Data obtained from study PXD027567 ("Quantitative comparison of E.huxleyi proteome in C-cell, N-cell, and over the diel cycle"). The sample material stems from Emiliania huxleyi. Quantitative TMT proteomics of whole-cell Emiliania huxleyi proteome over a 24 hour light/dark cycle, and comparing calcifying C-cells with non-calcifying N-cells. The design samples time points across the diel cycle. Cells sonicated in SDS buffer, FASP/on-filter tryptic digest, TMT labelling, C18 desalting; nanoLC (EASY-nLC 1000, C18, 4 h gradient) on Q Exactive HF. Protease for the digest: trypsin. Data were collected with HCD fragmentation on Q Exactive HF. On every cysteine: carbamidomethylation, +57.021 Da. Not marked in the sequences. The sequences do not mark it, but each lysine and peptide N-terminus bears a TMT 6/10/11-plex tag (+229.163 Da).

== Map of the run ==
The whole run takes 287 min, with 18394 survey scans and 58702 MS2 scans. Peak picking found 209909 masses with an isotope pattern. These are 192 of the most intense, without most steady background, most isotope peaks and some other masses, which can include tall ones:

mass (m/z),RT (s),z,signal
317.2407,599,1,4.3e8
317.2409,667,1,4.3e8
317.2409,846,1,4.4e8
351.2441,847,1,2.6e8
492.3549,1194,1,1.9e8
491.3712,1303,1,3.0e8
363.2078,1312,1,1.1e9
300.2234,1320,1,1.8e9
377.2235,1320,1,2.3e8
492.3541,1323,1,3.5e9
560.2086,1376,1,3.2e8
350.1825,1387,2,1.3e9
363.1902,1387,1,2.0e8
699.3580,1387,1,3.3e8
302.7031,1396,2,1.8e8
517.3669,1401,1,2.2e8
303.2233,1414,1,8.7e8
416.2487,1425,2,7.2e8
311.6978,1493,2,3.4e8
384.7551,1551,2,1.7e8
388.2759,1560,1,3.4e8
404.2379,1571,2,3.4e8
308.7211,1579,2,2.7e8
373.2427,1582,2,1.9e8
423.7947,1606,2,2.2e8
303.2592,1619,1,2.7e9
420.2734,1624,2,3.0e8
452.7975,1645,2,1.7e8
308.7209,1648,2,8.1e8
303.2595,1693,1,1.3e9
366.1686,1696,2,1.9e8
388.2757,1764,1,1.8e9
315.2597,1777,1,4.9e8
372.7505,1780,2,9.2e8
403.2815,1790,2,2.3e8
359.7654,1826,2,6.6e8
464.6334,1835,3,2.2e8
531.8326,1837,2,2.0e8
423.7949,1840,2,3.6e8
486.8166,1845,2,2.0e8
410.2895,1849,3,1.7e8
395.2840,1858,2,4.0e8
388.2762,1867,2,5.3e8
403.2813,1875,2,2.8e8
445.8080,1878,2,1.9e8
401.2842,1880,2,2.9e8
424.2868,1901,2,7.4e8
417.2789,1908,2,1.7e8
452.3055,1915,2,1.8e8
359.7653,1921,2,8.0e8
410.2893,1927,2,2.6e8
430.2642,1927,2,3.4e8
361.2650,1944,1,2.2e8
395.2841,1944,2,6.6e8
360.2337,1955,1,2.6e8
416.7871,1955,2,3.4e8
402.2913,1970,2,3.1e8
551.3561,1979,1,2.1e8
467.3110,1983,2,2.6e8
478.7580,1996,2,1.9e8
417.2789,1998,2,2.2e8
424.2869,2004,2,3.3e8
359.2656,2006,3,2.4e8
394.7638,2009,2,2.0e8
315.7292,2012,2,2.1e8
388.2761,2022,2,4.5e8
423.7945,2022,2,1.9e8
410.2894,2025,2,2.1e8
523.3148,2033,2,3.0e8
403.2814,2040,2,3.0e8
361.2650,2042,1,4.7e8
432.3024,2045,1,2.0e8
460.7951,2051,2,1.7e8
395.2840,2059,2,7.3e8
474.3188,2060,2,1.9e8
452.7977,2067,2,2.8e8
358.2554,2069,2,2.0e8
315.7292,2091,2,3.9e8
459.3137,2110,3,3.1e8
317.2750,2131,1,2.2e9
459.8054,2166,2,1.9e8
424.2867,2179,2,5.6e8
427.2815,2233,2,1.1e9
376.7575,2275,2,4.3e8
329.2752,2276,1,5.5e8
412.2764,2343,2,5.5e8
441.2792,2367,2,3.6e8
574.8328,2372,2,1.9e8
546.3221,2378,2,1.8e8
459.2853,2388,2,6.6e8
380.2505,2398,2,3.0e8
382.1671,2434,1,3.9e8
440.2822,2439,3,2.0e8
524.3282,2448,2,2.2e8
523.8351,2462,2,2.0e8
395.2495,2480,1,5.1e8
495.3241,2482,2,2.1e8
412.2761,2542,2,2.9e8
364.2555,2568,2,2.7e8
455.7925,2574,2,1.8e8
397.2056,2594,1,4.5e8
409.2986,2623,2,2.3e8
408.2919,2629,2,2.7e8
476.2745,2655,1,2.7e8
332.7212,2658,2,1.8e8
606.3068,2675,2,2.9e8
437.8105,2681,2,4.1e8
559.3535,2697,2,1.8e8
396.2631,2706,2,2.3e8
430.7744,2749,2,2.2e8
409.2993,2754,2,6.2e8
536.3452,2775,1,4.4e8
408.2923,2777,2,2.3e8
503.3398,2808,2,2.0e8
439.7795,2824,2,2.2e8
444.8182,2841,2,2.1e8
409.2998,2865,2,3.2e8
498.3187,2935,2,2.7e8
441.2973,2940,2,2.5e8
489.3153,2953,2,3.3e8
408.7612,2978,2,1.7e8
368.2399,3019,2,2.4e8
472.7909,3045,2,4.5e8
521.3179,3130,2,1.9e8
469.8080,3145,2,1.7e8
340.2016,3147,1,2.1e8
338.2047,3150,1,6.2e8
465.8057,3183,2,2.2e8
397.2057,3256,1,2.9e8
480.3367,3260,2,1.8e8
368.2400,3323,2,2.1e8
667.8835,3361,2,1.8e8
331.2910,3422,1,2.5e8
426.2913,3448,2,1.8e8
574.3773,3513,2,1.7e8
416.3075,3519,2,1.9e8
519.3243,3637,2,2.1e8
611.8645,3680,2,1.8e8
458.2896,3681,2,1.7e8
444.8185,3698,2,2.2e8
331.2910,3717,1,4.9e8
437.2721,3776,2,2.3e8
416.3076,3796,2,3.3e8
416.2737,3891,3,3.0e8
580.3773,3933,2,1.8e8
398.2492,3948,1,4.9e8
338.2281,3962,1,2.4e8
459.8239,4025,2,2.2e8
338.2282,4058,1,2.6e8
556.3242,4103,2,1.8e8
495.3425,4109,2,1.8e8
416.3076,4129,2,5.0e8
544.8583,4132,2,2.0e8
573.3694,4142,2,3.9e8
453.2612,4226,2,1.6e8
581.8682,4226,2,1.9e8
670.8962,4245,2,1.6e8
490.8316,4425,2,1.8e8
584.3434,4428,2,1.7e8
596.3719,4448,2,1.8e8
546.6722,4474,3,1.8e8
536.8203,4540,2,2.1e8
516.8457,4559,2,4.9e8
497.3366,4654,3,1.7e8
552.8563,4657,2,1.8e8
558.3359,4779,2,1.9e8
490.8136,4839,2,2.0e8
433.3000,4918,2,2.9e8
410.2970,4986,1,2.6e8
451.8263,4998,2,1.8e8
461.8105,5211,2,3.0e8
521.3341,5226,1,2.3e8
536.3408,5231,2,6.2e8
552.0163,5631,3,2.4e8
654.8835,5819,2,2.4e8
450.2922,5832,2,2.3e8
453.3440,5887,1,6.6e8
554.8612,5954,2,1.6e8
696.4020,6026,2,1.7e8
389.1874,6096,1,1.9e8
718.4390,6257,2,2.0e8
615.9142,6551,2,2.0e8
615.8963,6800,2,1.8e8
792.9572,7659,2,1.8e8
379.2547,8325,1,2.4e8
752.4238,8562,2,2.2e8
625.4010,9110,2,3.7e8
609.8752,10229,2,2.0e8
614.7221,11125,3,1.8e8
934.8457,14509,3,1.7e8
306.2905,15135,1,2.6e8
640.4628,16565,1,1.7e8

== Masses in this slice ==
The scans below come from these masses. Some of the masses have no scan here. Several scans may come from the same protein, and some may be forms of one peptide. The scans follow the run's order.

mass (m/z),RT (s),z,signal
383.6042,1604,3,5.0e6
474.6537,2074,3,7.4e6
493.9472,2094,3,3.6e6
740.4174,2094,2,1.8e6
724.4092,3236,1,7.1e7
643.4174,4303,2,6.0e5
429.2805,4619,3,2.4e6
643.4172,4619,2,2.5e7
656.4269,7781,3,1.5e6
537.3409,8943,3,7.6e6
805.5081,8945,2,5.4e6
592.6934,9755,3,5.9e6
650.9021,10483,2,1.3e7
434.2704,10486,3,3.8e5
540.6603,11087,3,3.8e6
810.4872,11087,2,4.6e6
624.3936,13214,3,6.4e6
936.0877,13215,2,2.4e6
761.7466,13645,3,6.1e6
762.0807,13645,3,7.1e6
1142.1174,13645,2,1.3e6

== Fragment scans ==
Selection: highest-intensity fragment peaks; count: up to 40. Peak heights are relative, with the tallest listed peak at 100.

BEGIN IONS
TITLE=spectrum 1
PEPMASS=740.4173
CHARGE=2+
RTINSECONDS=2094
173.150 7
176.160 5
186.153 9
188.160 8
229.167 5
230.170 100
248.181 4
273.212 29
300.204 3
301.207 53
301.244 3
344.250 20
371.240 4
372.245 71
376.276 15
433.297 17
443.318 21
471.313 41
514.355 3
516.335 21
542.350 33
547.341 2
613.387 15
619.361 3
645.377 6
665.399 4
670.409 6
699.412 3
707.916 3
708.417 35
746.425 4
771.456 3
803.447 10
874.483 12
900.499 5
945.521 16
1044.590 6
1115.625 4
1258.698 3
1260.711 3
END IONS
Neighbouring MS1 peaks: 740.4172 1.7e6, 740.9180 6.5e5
Identified fragments:
y1 +K 376.276
y2 +G 433.297
b1 +A 301.207
b2 +A 372.245
b3 +V 471.313
b4 +A 542.350
b5 +A 613.387
b6 +G 670.409
b7 +T 771.456
b8 +E 900.499
y3-CH4SO 516.335
y4-CH4SO 645.377
y5-CH4SO 746.425
y6-CH4SO 803.447
y7-CH4SO 874.483
y8-CH4SO 945.521
y9-CH4SO 1044.590
y10-CH4SO 1115.625
a1 273.212
a2 344.250
a3 443.318
a4 514.355
precursor-CH4SO²⁺ 708.417
whole tag 230.170
Best candidate: AAVAAGTEM[+15.9949]GK
Match probability: 0.99
Competing matches: none
Protein: Adenylate kinase (EMIHUDRAFT_444171, R1CAB2)

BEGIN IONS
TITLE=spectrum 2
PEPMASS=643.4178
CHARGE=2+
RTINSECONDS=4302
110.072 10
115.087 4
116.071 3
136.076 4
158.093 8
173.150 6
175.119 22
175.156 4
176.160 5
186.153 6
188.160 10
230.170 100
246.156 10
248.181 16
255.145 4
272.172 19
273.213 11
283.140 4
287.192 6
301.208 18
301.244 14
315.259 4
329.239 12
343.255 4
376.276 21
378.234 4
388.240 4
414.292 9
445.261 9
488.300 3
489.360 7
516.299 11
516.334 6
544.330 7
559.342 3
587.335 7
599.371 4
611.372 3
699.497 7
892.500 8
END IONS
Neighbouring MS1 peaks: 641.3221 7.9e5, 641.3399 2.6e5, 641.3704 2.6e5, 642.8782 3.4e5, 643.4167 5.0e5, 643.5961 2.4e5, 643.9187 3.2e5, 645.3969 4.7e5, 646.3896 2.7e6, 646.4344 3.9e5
Identified fragments:
y1 +K 376.276
y2 +I 489.360
y4 +PL 699.497
b1 +G 287.192
b2 +T 388.240
b3 +Q 516.299
b4 +A 587.335
a3 488.300
a4 559.342
whole tag 230.170
Best candidate: GTQAPLIK
Match probability: 0.99
Competing matches: none
Protein: Adenylate kinase (EMIHUDRAFT_444171, R1CAB2)

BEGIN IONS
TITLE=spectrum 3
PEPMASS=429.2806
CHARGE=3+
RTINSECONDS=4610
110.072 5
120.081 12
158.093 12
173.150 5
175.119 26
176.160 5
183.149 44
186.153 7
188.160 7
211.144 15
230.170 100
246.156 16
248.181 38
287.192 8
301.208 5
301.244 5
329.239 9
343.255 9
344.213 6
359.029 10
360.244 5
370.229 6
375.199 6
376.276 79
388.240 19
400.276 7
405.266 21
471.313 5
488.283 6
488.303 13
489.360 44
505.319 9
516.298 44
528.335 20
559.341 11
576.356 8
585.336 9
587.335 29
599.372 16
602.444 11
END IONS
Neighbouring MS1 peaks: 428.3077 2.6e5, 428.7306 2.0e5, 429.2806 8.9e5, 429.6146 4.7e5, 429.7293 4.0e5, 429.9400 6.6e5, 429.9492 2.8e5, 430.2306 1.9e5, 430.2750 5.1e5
The same neutral mass as scan 2, at another charge, but 5 min later. Shared peaks include that scan's b1, b2, b3, b4, y1 and y2.
Identified fragments:
y1 +K 376.276
y2 +I 489.360
y3 +L 602.444
b1 +G 287.192
b2 +T 388.240
b3 +Q 516.298
b4 +A 587.335
b2-H2O 370.229
a2 360.244
a3 488.303
a4 559.341
whole tag 230.170
Best candidate: GTQAPLIK
Match probability: 0.99
Competing matches: none
Protein: Adenylate kinase (EMIHUDRAFT_444171, R1CAB2)

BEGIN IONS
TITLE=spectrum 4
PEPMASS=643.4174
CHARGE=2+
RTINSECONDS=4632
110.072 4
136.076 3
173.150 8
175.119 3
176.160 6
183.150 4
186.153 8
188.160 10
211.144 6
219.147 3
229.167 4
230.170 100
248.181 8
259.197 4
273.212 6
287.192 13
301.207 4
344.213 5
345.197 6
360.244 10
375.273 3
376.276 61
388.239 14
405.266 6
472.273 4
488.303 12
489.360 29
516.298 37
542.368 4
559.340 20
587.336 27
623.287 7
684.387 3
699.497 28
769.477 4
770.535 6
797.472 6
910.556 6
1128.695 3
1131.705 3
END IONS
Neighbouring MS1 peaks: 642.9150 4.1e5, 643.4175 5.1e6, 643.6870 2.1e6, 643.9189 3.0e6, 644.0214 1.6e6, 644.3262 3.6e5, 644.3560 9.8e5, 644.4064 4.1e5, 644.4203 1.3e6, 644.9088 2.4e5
Same neutral mass as scan 3, at another charge and at about the same time. Shared peaks include that scan's b1, b2, b3, b4, y1 and y2.
Identified fragments:
y1 +K 376.276
y2 +I 489.360
y4 +PL 699.497
y5 +A 770.535
b1 +G 287.192
b2 +T 388.239
b3 +Q 516.298
b4 +A 587.336
b5 +P 684.387
b6 +L 797.472
b7 +I 910.556
a1 259.197
a2 360.244
a3 488.303
a4 559.340
a6 769.477
PL-CO internal 183.150
PL internal 211.144
whole tag 230.170
Best candidate: GTQAPLIK
Match probability: 0.99
Competing matches: none
Protein: Adenylate kinase (EMIHUDRAFT_444171, R1CAB2)

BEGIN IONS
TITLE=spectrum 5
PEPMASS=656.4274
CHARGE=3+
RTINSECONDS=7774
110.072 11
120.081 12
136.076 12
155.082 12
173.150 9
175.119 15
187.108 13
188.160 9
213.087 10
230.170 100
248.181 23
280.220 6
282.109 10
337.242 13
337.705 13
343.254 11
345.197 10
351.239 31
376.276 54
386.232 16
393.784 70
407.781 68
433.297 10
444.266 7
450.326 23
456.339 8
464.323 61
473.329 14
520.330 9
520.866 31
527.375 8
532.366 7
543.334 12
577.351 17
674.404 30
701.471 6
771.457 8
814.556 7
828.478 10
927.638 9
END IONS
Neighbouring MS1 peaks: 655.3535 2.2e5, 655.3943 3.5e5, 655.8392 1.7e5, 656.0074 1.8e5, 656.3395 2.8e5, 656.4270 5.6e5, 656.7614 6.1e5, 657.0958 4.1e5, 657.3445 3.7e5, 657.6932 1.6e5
Identified fragments:
y1 +K 376.276
y2 +G 433.297
y3 +S 520.330
y4 +G 577.351
y5 +P 674.404
y5²⁺ 337.705
y6 +P 771.457
y6²⁺ 386.232
y7 +G 828.478
b2 +KN 701.471
b2²⁺ 351.239
b3 +I 814.556
b3²⁺ 407.781
b4 +I 927.638
b4²⁺ 464.323
b5²⁺ +L 520.866
GP internal 155.082
whole tag 230.170
Best candidate: KNIILVGPPGSGK
Match probability: 0.99
Competing matches: none
Protein: Adenylate kinase (EMIHUDRAFT_444171, R1CAB2)

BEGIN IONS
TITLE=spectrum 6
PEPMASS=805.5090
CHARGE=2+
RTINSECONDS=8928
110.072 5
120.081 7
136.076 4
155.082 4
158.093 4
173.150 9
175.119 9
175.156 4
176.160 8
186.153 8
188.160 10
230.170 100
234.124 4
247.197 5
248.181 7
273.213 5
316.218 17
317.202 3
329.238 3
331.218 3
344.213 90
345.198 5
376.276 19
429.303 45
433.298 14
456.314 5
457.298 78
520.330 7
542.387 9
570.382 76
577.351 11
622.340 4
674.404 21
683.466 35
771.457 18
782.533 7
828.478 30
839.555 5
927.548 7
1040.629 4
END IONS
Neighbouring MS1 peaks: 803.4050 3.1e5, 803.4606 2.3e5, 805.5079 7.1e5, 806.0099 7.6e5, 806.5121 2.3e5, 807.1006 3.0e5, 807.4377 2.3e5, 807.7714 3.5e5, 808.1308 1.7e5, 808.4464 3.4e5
Against scan 5, this peptide measures about 357.26 Da lighter. Shared peaks include scan 5's y1, y2, y3, y4, y5, y6 and y7. Moved by the same mass: that scan's b2 to 344.213 (b1 here), b3 to 457.298 (b2 here), b4 to 570.382 (b3 here).
Identified fragments:
y1 +K 376.276
y2 +G 433.298
y3 +S 520.330
y4 +G 577.351
y5 +P 674.404
y6 +P 771.457
y7 +G 828.478
y8 +V 927.548
y9 +L 1040.629
b1 +N 344.213
b2 +I 457.298
b3 +I 570.382
b4 +L 683.466
b5 +V 782.533
b6 +G 839.555
a1 316.218
a2 429.303
a3 542.387
GP internal 155.082
whole tag 230.170
Best candidate: NIILVGPPGSGK
Match probability: 0.99
Competing matches: none
Protein: Adenylate kinase (EMIHUDRAFT_444171, R1CAB2)

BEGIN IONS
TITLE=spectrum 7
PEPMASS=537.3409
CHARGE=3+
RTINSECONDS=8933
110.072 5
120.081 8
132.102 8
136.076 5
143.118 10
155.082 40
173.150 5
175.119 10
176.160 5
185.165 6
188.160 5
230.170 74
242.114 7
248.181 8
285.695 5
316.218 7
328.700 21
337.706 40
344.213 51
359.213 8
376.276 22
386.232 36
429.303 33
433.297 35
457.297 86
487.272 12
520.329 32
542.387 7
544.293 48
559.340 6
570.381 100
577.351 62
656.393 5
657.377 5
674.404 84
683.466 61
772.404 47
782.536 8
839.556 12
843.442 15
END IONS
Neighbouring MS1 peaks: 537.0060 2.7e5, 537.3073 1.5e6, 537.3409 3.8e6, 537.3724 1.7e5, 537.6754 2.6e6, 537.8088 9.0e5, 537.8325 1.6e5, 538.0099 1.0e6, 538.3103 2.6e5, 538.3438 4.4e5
Same neutral mass as scan 6, at another charge and at about the same time. Recurring here: scan 6's b4, b5, b6, y1, y2, y3, y4 and y5.
Identified fragments:
y1 +K 376.276
y2 +G 433.297
y3 +S 520.329
y4 +G 577.351
y5 +P 674.404
y5²⁺ 337.706
y6²⁺ +P 386.232
b1 +N 344.213
b2 +I 457.297
b3 +I 570.381
b4 +L 683.466
b5 +V 782.536
b6 +G 839.556
y4-H2O 559.340
y5-H2O 656.393
y5-NH3 657.377
y5-H2O²⁺ 328.700
a1 316.218
a2 429.303
a3 542.387
GP internal 155.082
PGS internal 242.114
whole tag 230.170
Best candidate: NIILVGPPGSGK
Match probability: 0.99
Competing matches: none
Protein: Adenylate kinase (EMIHUDRAFT_444171, R1CAB2)

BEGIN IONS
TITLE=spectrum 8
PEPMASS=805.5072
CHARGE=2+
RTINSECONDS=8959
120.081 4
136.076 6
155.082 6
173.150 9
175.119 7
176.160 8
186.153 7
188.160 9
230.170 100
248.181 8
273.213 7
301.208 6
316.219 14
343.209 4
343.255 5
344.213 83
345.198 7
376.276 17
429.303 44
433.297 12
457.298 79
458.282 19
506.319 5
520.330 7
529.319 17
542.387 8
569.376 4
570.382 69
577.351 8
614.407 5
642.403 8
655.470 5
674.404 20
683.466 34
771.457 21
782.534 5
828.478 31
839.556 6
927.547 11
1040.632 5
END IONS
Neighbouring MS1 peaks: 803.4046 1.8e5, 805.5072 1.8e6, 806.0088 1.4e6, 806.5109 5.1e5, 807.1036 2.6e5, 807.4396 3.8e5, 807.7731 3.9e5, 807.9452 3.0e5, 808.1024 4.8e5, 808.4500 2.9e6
Same neutral mass as scan 7, at another charge and at about the same time. Recurring here: scan 7's b4, b5, b6, y1, y2, y3, y4 and y5.
Identified fragments:
y1 +K 376.276
y2 +G 433.297
y3 +S 520.330
y4 +G 577.351
y5 +P 674.404
y6 +P 771.457
y7 +G 828.478
y8 +V 927.547
y9 +L 1040.632
b1 +N 344.213
b2 +I 457.298
b3 +I 570.382
b4 +L 683.466
b5 +V 782.534
b6 +G 839.556
a1 316.219
a2 429.303
a3 542.387
a4 655.470
GP internal 155.082
whole tag 230.170
Best candidate: NIILVGPPGSGK
Match probability: 0.99
Competing matches: none
Protein: Adenylate kinase (EMIHUDRAFT_444171, R1CAB2)

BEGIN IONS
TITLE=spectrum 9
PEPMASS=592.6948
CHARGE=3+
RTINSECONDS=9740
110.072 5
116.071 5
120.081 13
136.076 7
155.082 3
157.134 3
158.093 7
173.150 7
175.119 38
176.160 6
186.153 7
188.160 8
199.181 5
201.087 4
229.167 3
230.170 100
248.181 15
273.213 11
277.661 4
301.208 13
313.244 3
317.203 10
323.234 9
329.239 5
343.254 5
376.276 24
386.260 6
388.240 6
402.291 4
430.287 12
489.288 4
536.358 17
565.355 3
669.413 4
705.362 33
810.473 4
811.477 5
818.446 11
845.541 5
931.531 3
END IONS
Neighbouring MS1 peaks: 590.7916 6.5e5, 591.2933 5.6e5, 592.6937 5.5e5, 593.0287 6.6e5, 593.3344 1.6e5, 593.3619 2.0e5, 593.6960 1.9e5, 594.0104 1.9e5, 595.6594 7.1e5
Identified fragments:
y1 +R 175.119
y3²⁺ +LK 323.234
y5 +AE 845.541
y7²⁺ +LL 536.358
b1 +A 301.208
b2 +S 388.240
b3 +T 489.288
b5 +TD 705.362
b6 +L 818.446
b7 +L 931.531
y1-NH3 158.093
a1 273.213
whole tag 230.170
Best candidate: ASTTDLLAELKR
Match probability: 0.99
Competing matches: none
Protein: Adenylate kinase (EMIHUDRAFT_444171, R1CAB2)

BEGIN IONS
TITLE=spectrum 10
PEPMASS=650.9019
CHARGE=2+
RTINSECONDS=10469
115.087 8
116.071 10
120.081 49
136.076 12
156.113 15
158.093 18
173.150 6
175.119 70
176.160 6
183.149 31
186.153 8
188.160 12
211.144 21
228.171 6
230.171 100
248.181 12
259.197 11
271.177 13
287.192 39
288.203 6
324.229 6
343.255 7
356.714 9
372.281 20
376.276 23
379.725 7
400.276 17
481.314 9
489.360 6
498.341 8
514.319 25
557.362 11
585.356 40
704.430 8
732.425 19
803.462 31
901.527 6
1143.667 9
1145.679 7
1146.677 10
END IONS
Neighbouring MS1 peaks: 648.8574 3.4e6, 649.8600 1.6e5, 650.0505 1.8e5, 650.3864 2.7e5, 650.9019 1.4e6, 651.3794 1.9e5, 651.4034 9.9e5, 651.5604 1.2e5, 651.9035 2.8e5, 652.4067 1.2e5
Identified fragments:
y1 +R 175.119
y2 +L 288.203
y4 +PI 498.341
y8 901.527
b1 +G 287.192
b2 +I 400.276
b3 +N 514.319
b4 +A 585.356
b5 +F 732.425
b6 +A 803.462
y1-NH3 158.093
y2-NH3 271.177
y4-NH3 481.314
a1 259.197
a2 372.281
a4 557.362
a5 704.430
PI-CO internal 183.149
PI internal 211.144
PIL internal 324.229
imm. F 120.081
whole tag 230.171
Best candidate: GINAFAPILR
Match probability: 0.99
Competing matches: none
Protein: Uncharacterized protein (EMIHUDRAFT_450776, R1E494)

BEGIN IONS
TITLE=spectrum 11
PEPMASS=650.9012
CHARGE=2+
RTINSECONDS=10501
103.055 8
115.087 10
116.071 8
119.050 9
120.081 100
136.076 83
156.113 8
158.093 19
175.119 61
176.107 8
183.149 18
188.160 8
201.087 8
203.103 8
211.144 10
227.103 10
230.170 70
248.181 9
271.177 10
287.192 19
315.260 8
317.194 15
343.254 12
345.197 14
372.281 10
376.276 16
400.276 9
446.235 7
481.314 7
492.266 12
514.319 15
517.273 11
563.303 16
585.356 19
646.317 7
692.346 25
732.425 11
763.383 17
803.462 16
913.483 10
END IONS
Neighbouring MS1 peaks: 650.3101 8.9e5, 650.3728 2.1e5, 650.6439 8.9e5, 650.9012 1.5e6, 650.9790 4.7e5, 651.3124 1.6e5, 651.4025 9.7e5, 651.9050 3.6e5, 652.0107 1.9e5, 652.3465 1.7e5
The same precursor as scan 10. Shared peaks include that scan's b1, b2, b3, b4, b5, b6 and y1.
Identified fragments:
y1 +R 175.119
b1 +G 287.192
b2 +I 400.276
b3 +N 514.319
b4 +A 585.356
b5 +F 732.425
b6 +A 803.462
y1-NH3 158.093
y2-NH3 271.177
y4-NH3 481.314
a2 372.281
PI-CO internal 183.149
PI internal 211.144
imm. F 120.081
whole tag 230.170
Best candidate: GINAFAPILR
Match probability: 0.99
Competing matches: none
Protein: Uncharacterized protein (EMIHUDRAFT_450776, R1E494)
Probable second peptide in the scan: DFAEAYFTEEAEAAR [z=3] - y3 317.194, y4 446.235, b2 492.266, y5 517.273, b3 563.303, y6 646.317, b4 692.346, b5 763.383

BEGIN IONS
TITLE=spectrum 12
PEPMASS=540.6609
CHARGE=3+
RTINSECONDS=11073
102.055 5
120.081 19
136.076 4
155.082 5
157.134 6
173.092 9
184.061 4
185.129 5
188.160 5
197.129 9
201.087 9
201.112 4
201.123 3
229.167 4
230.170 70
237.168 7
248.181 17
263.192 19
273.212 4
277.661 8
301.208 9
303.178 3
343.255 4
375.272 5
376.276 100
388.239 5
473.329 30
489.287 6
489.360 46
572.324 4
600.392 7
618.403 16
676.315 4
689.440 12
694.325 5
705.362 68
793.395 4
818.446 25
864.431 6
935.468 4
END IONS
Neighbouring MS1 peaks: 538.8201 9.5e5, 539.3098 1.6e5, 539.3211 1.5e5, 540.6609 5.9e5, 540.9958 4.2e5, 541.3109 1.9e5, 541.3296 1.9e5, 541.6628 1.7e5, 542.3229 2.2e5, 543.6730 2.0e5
Relative to scan 9, the neutral mass is about 156.10 Da lighter. Shared peaks include scan 9's b1, b2, b3, b5 and b6. Moved by the same mass: that scan's y5 to 689.440 (y4 here).
Identified fragments:
y1 +K 376.276
y2 +L 489.360
y3 +E 618.403
y4 +A 689.440
b1 +A 301.208
b2 +S 388.239
b3 +T 489.287
b5 +TD 705.362
b6 +L 818.446
y3-H2O 600.392
b4-H2O 572.324
a1 273.212
LA-CO internal 157.134
AE-CO internal 173.092
LA internal 185.129
AE internal 201.087
imm. E 102.055
whole tag 230.170
Best candidate: ASTTDLLAELK
Match probability: 0.99
Competing matches: none
Protein: Adenylate kinase (EMIHUDRAFT_444171, R1CAB2)

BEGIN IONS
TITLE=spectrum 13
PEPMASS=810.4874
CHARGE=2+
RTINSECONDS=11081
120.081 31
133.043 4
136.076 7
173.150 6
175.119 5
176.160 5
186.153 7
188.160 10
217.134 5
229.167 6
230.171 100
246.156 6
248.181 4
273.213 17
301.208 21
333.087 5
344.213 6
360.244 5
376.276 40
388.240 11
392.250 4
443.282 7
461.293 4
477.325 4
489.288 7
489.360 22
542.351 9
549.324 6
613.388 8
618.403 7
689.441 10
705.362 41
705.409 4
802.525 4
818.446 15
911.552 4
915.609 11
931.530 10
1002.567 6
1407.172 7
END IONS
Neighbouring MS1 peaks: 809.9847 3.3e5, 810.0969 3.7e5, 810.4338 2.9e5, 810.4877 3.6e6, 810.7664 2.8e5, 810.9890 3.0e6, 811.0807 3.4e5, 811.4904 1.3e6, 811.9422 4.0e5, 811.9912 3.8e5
The same neutral mass as scan 12, in a different charge state and at about the same time. Recurring here: that scan's b2, b3, b5, b6, y1, y2, y3 and y4.
Identified fragments:
y1 +K 376.276
y2 +L 489.360
y3 +E 618.403
y4 +A 689.441
y5 +L 802.525
y6 +L 915.609
b1 +A 301.208
b2 +S 388.240
b3 +T 489.288
b5 +TD 705.362
b6 +L 818.446
b7 +L 931.530
b8 +A 1002.567
a1 273.213
a2 360.244
a3 461.293
whole tag 230.171
Best candidate: ASTTDLLAELK
Match probability: 0.99
Competing matches: none
Protein: Adenylate kinase (EMIHUDRAFT_444171, R1CAB2)
Probable second peptide in the scan: NVVALGAGFCDGLGYGGNTK [z=3] - b2 443.282, y2 477.325, b3 542.351, b4 613.388, y5 705.409, b8 911.552

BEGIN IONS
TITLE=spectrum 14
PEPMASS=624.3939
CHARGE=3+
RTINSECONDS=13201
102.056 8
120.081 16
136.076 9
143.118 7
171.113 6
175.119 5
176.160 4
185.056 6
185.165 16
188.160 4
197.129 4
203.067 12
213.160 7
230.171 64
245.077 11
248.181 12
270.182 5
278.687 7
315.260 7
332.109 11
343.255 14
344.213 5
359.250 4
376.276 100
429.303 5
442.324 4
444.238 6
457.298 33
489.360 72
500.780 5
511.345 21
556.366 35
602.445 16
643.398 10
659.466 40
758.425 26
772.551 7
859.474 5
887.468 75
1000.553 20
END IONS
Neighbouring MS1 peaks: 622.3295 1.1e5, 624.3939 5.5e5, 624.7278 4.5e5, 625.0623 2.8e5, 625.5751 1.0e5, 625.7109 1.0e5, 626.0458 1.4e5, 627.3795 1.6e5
Identified fragments:
y1 +K 376.276
y2 +I 489.360
y3 +I 602.445
y4 +G 659.466
y5 +I 772.551
b2 +GG 344.213
b3 +L 457.298
b4 +V 556.366
b5 +S 643.398
b6 +D 758.425
b7 +E 887.468
b8 +I 1000.553
y1-NH3 359.250
a3 429.303
a7 859.474
GL-CO internal 143.118
GL internal 171.113
SD-H2O internal 185.056
LV-CO internal 185.165
SD internal 203.067
LV internal 213.160
DE internal 245.077
GLV internal 270.182
SDE internal 332.109
imm. E 102.056
whole tag 230.171
Best candidate: GGLVSDEIVIGIIK
Match probability: 0.99
Competing matches: none
Protein: Adenylate kinase (EMIHUDRAFT_444171, R1CAB2)

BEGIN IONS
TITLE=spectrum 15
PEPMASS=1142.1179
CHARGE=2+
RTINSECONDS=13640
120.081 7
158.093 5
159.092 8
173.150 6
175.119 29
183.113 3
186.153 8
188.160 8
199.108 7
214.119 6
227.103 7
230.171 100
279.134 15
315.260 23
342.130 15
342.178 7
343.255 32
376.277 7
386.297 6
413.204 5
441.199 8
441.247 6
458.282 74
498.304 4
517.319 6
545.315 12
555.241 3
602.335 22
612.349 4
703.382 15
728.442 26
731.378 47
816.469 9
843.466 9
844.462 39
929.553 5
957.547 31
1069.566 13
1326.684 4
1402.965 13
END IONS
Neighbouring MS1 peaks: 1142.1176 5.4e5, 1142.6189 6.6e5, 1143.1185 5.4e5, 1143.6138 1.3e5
Identified fragments:
y1 +R 175.119
y6 728.442
y7 +D 843.466
y9 +PE 1069.566
y11 +WA 1326.684
b1 +L 343.255
b2 +D 458.282
b3 +S 545.315
b4 +G 602.335
b5 +E 731.378
b6 +L 844.462
b7 +I 957.547
y1-NH3 158.093
y4-NH3 498.304
y5-NH3 612.349
a1 315.260
a3 517.319
a5 703.382
a6 816.469
a7 929.553
PE-CO internal 199.108
VN internal 214.119
PE internal 227.103
PED internal 342.130
NNL internal 342.178
PEDV internal 441.199
VNNL internal 441.247
PEDVN internal 555.241
imm. W 159.092
whole tag 230.171
Best candidate: LDSGELIWAPEDVNNLIR
Match probability: 0.99
Competing matches: none
Protein: Uncharacterized protein (EMIHUDRAFT_450776, R1E494)

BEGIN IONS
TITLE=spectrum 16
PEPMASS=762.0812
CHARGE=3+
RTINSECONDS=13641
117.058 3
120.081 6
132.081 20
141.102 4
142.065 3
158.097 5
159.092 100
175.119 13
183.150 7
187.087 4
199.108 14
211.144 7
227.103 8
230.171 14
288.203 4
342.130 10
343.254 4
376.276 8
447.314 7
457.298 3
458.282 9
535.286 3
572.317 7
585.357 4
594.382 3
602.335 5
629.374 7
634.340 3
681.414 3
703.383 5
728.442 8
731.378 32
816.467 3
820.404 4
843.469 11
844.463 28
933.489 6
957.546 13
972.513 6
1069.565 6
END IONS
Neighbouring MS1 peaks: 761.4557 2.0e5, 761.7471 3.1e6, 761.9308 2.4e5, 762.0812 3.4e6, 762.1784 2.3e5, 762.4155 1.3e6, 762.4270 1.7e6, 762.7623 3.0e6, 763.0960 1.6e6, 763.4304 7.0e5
Identified fragments:
y1 +R 175.119
y2 +I 288.203
y5 +NNL 629.374
y6 +V 728.442
y7 +D 843.469
y8 +E 972.513
y9 +P 1069.565
y9²⁺ 535.286
b1 +L 343.254
b2 +D 458.282
b4 +SG 602.335
b5 +E 731.378
b6 +L 844.463
b7 +I 957.546
a5 703.383
a6 816.467
PE-CO internal 199.108
PE internal 227.103
PED internal 342.130
imm. W 159.092
whole tag 230.171
Best candidate: LDSGELIWAPEDVNNLIR selected as M+1
Match probability: 0.99
Competing matches: none
Protein: Uncharacterized protein (EMIHUDRAFT_450776, R1E494)

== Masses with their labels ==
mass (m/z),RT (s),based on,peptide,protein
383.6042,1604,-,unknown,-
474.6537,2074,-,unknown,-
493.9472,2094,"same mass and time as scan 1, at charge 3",AAVAAGTEM[+15.9949]GK,Adenylate kinase (R1CAB2)
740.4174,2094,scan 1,AAVAAGTEM[+15.9949]GK,Adenylate kinase (R1CAB2)
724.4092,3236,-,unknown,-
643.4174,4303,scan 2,GTQAPLIK,Adenylate kinase (R1CAB2)
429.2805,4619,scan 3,GTQAPLIK,Adenylate kinase (R1CAB2)
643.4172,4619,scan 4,GTQAPLIK,Adenylate kinase (R1CAB2)
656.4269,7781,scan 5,KNIILVGPPGSGK,Adenylate kinase (R1CAB2)
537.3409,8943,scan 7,NIILVGPPGSGK,Adenylate kinase (R1CAB2)
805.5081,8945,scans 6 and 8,NIILVGPPGSGK,Adenylate kinase (R1CAB2)
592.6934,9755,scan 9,ASTTDLLAELKR,Adenylate kinase (R1CAB2)
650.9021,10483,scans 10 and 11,GINAFAPILR,Uncharacterized protein (R1E494)
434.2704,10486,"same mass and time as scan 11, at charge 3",GINAFAPILR,Uncharacterized protein (R1E494)
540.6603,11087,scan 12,ASTTDLLAELK,Adenylate kinase (R1CAB2)
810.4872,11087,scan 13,ASTTDLLAELK,Adenylate kinase (R1CAB2)
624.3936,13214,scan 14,GGLVSDEIVIGIIK,Adenylate kinase (R1CAB2)
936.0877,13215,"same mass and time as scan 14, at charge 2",GGLVSDEIVIGIIK,Adenylate kinase (R1CAB2)
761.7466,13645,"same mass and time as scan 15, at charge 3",LDSGELIWAPEDVNNLIR,Uncharacterized protein (R1E494)
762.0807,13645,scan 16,LDSGELIWAPEDVNNLIR selected as M+1,Uncharacterized protein (R1E494)
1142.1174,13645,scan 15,LDSGELIWAPEDVNNLIR,Uncharacterized protein (R1E494)

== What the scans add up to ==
- Scans 1, 2, 3, 4, 5, 6, 7, 8, 9, 12, 13 and 14: 7 peptides of Adenylate kinase (EMIHUDRAFT_444171, R1CAB2). These scans cover residues 8-19, 27-47, 63-73 and 82-95 of its 241 residues.
- Scans 10, 11, 15 and 16: 2 peptides of Uncharacterized protein (EMIHUDRAFT_450776, R1E494). These scans cover residues 16-25 and 77-94 of its 96 residues.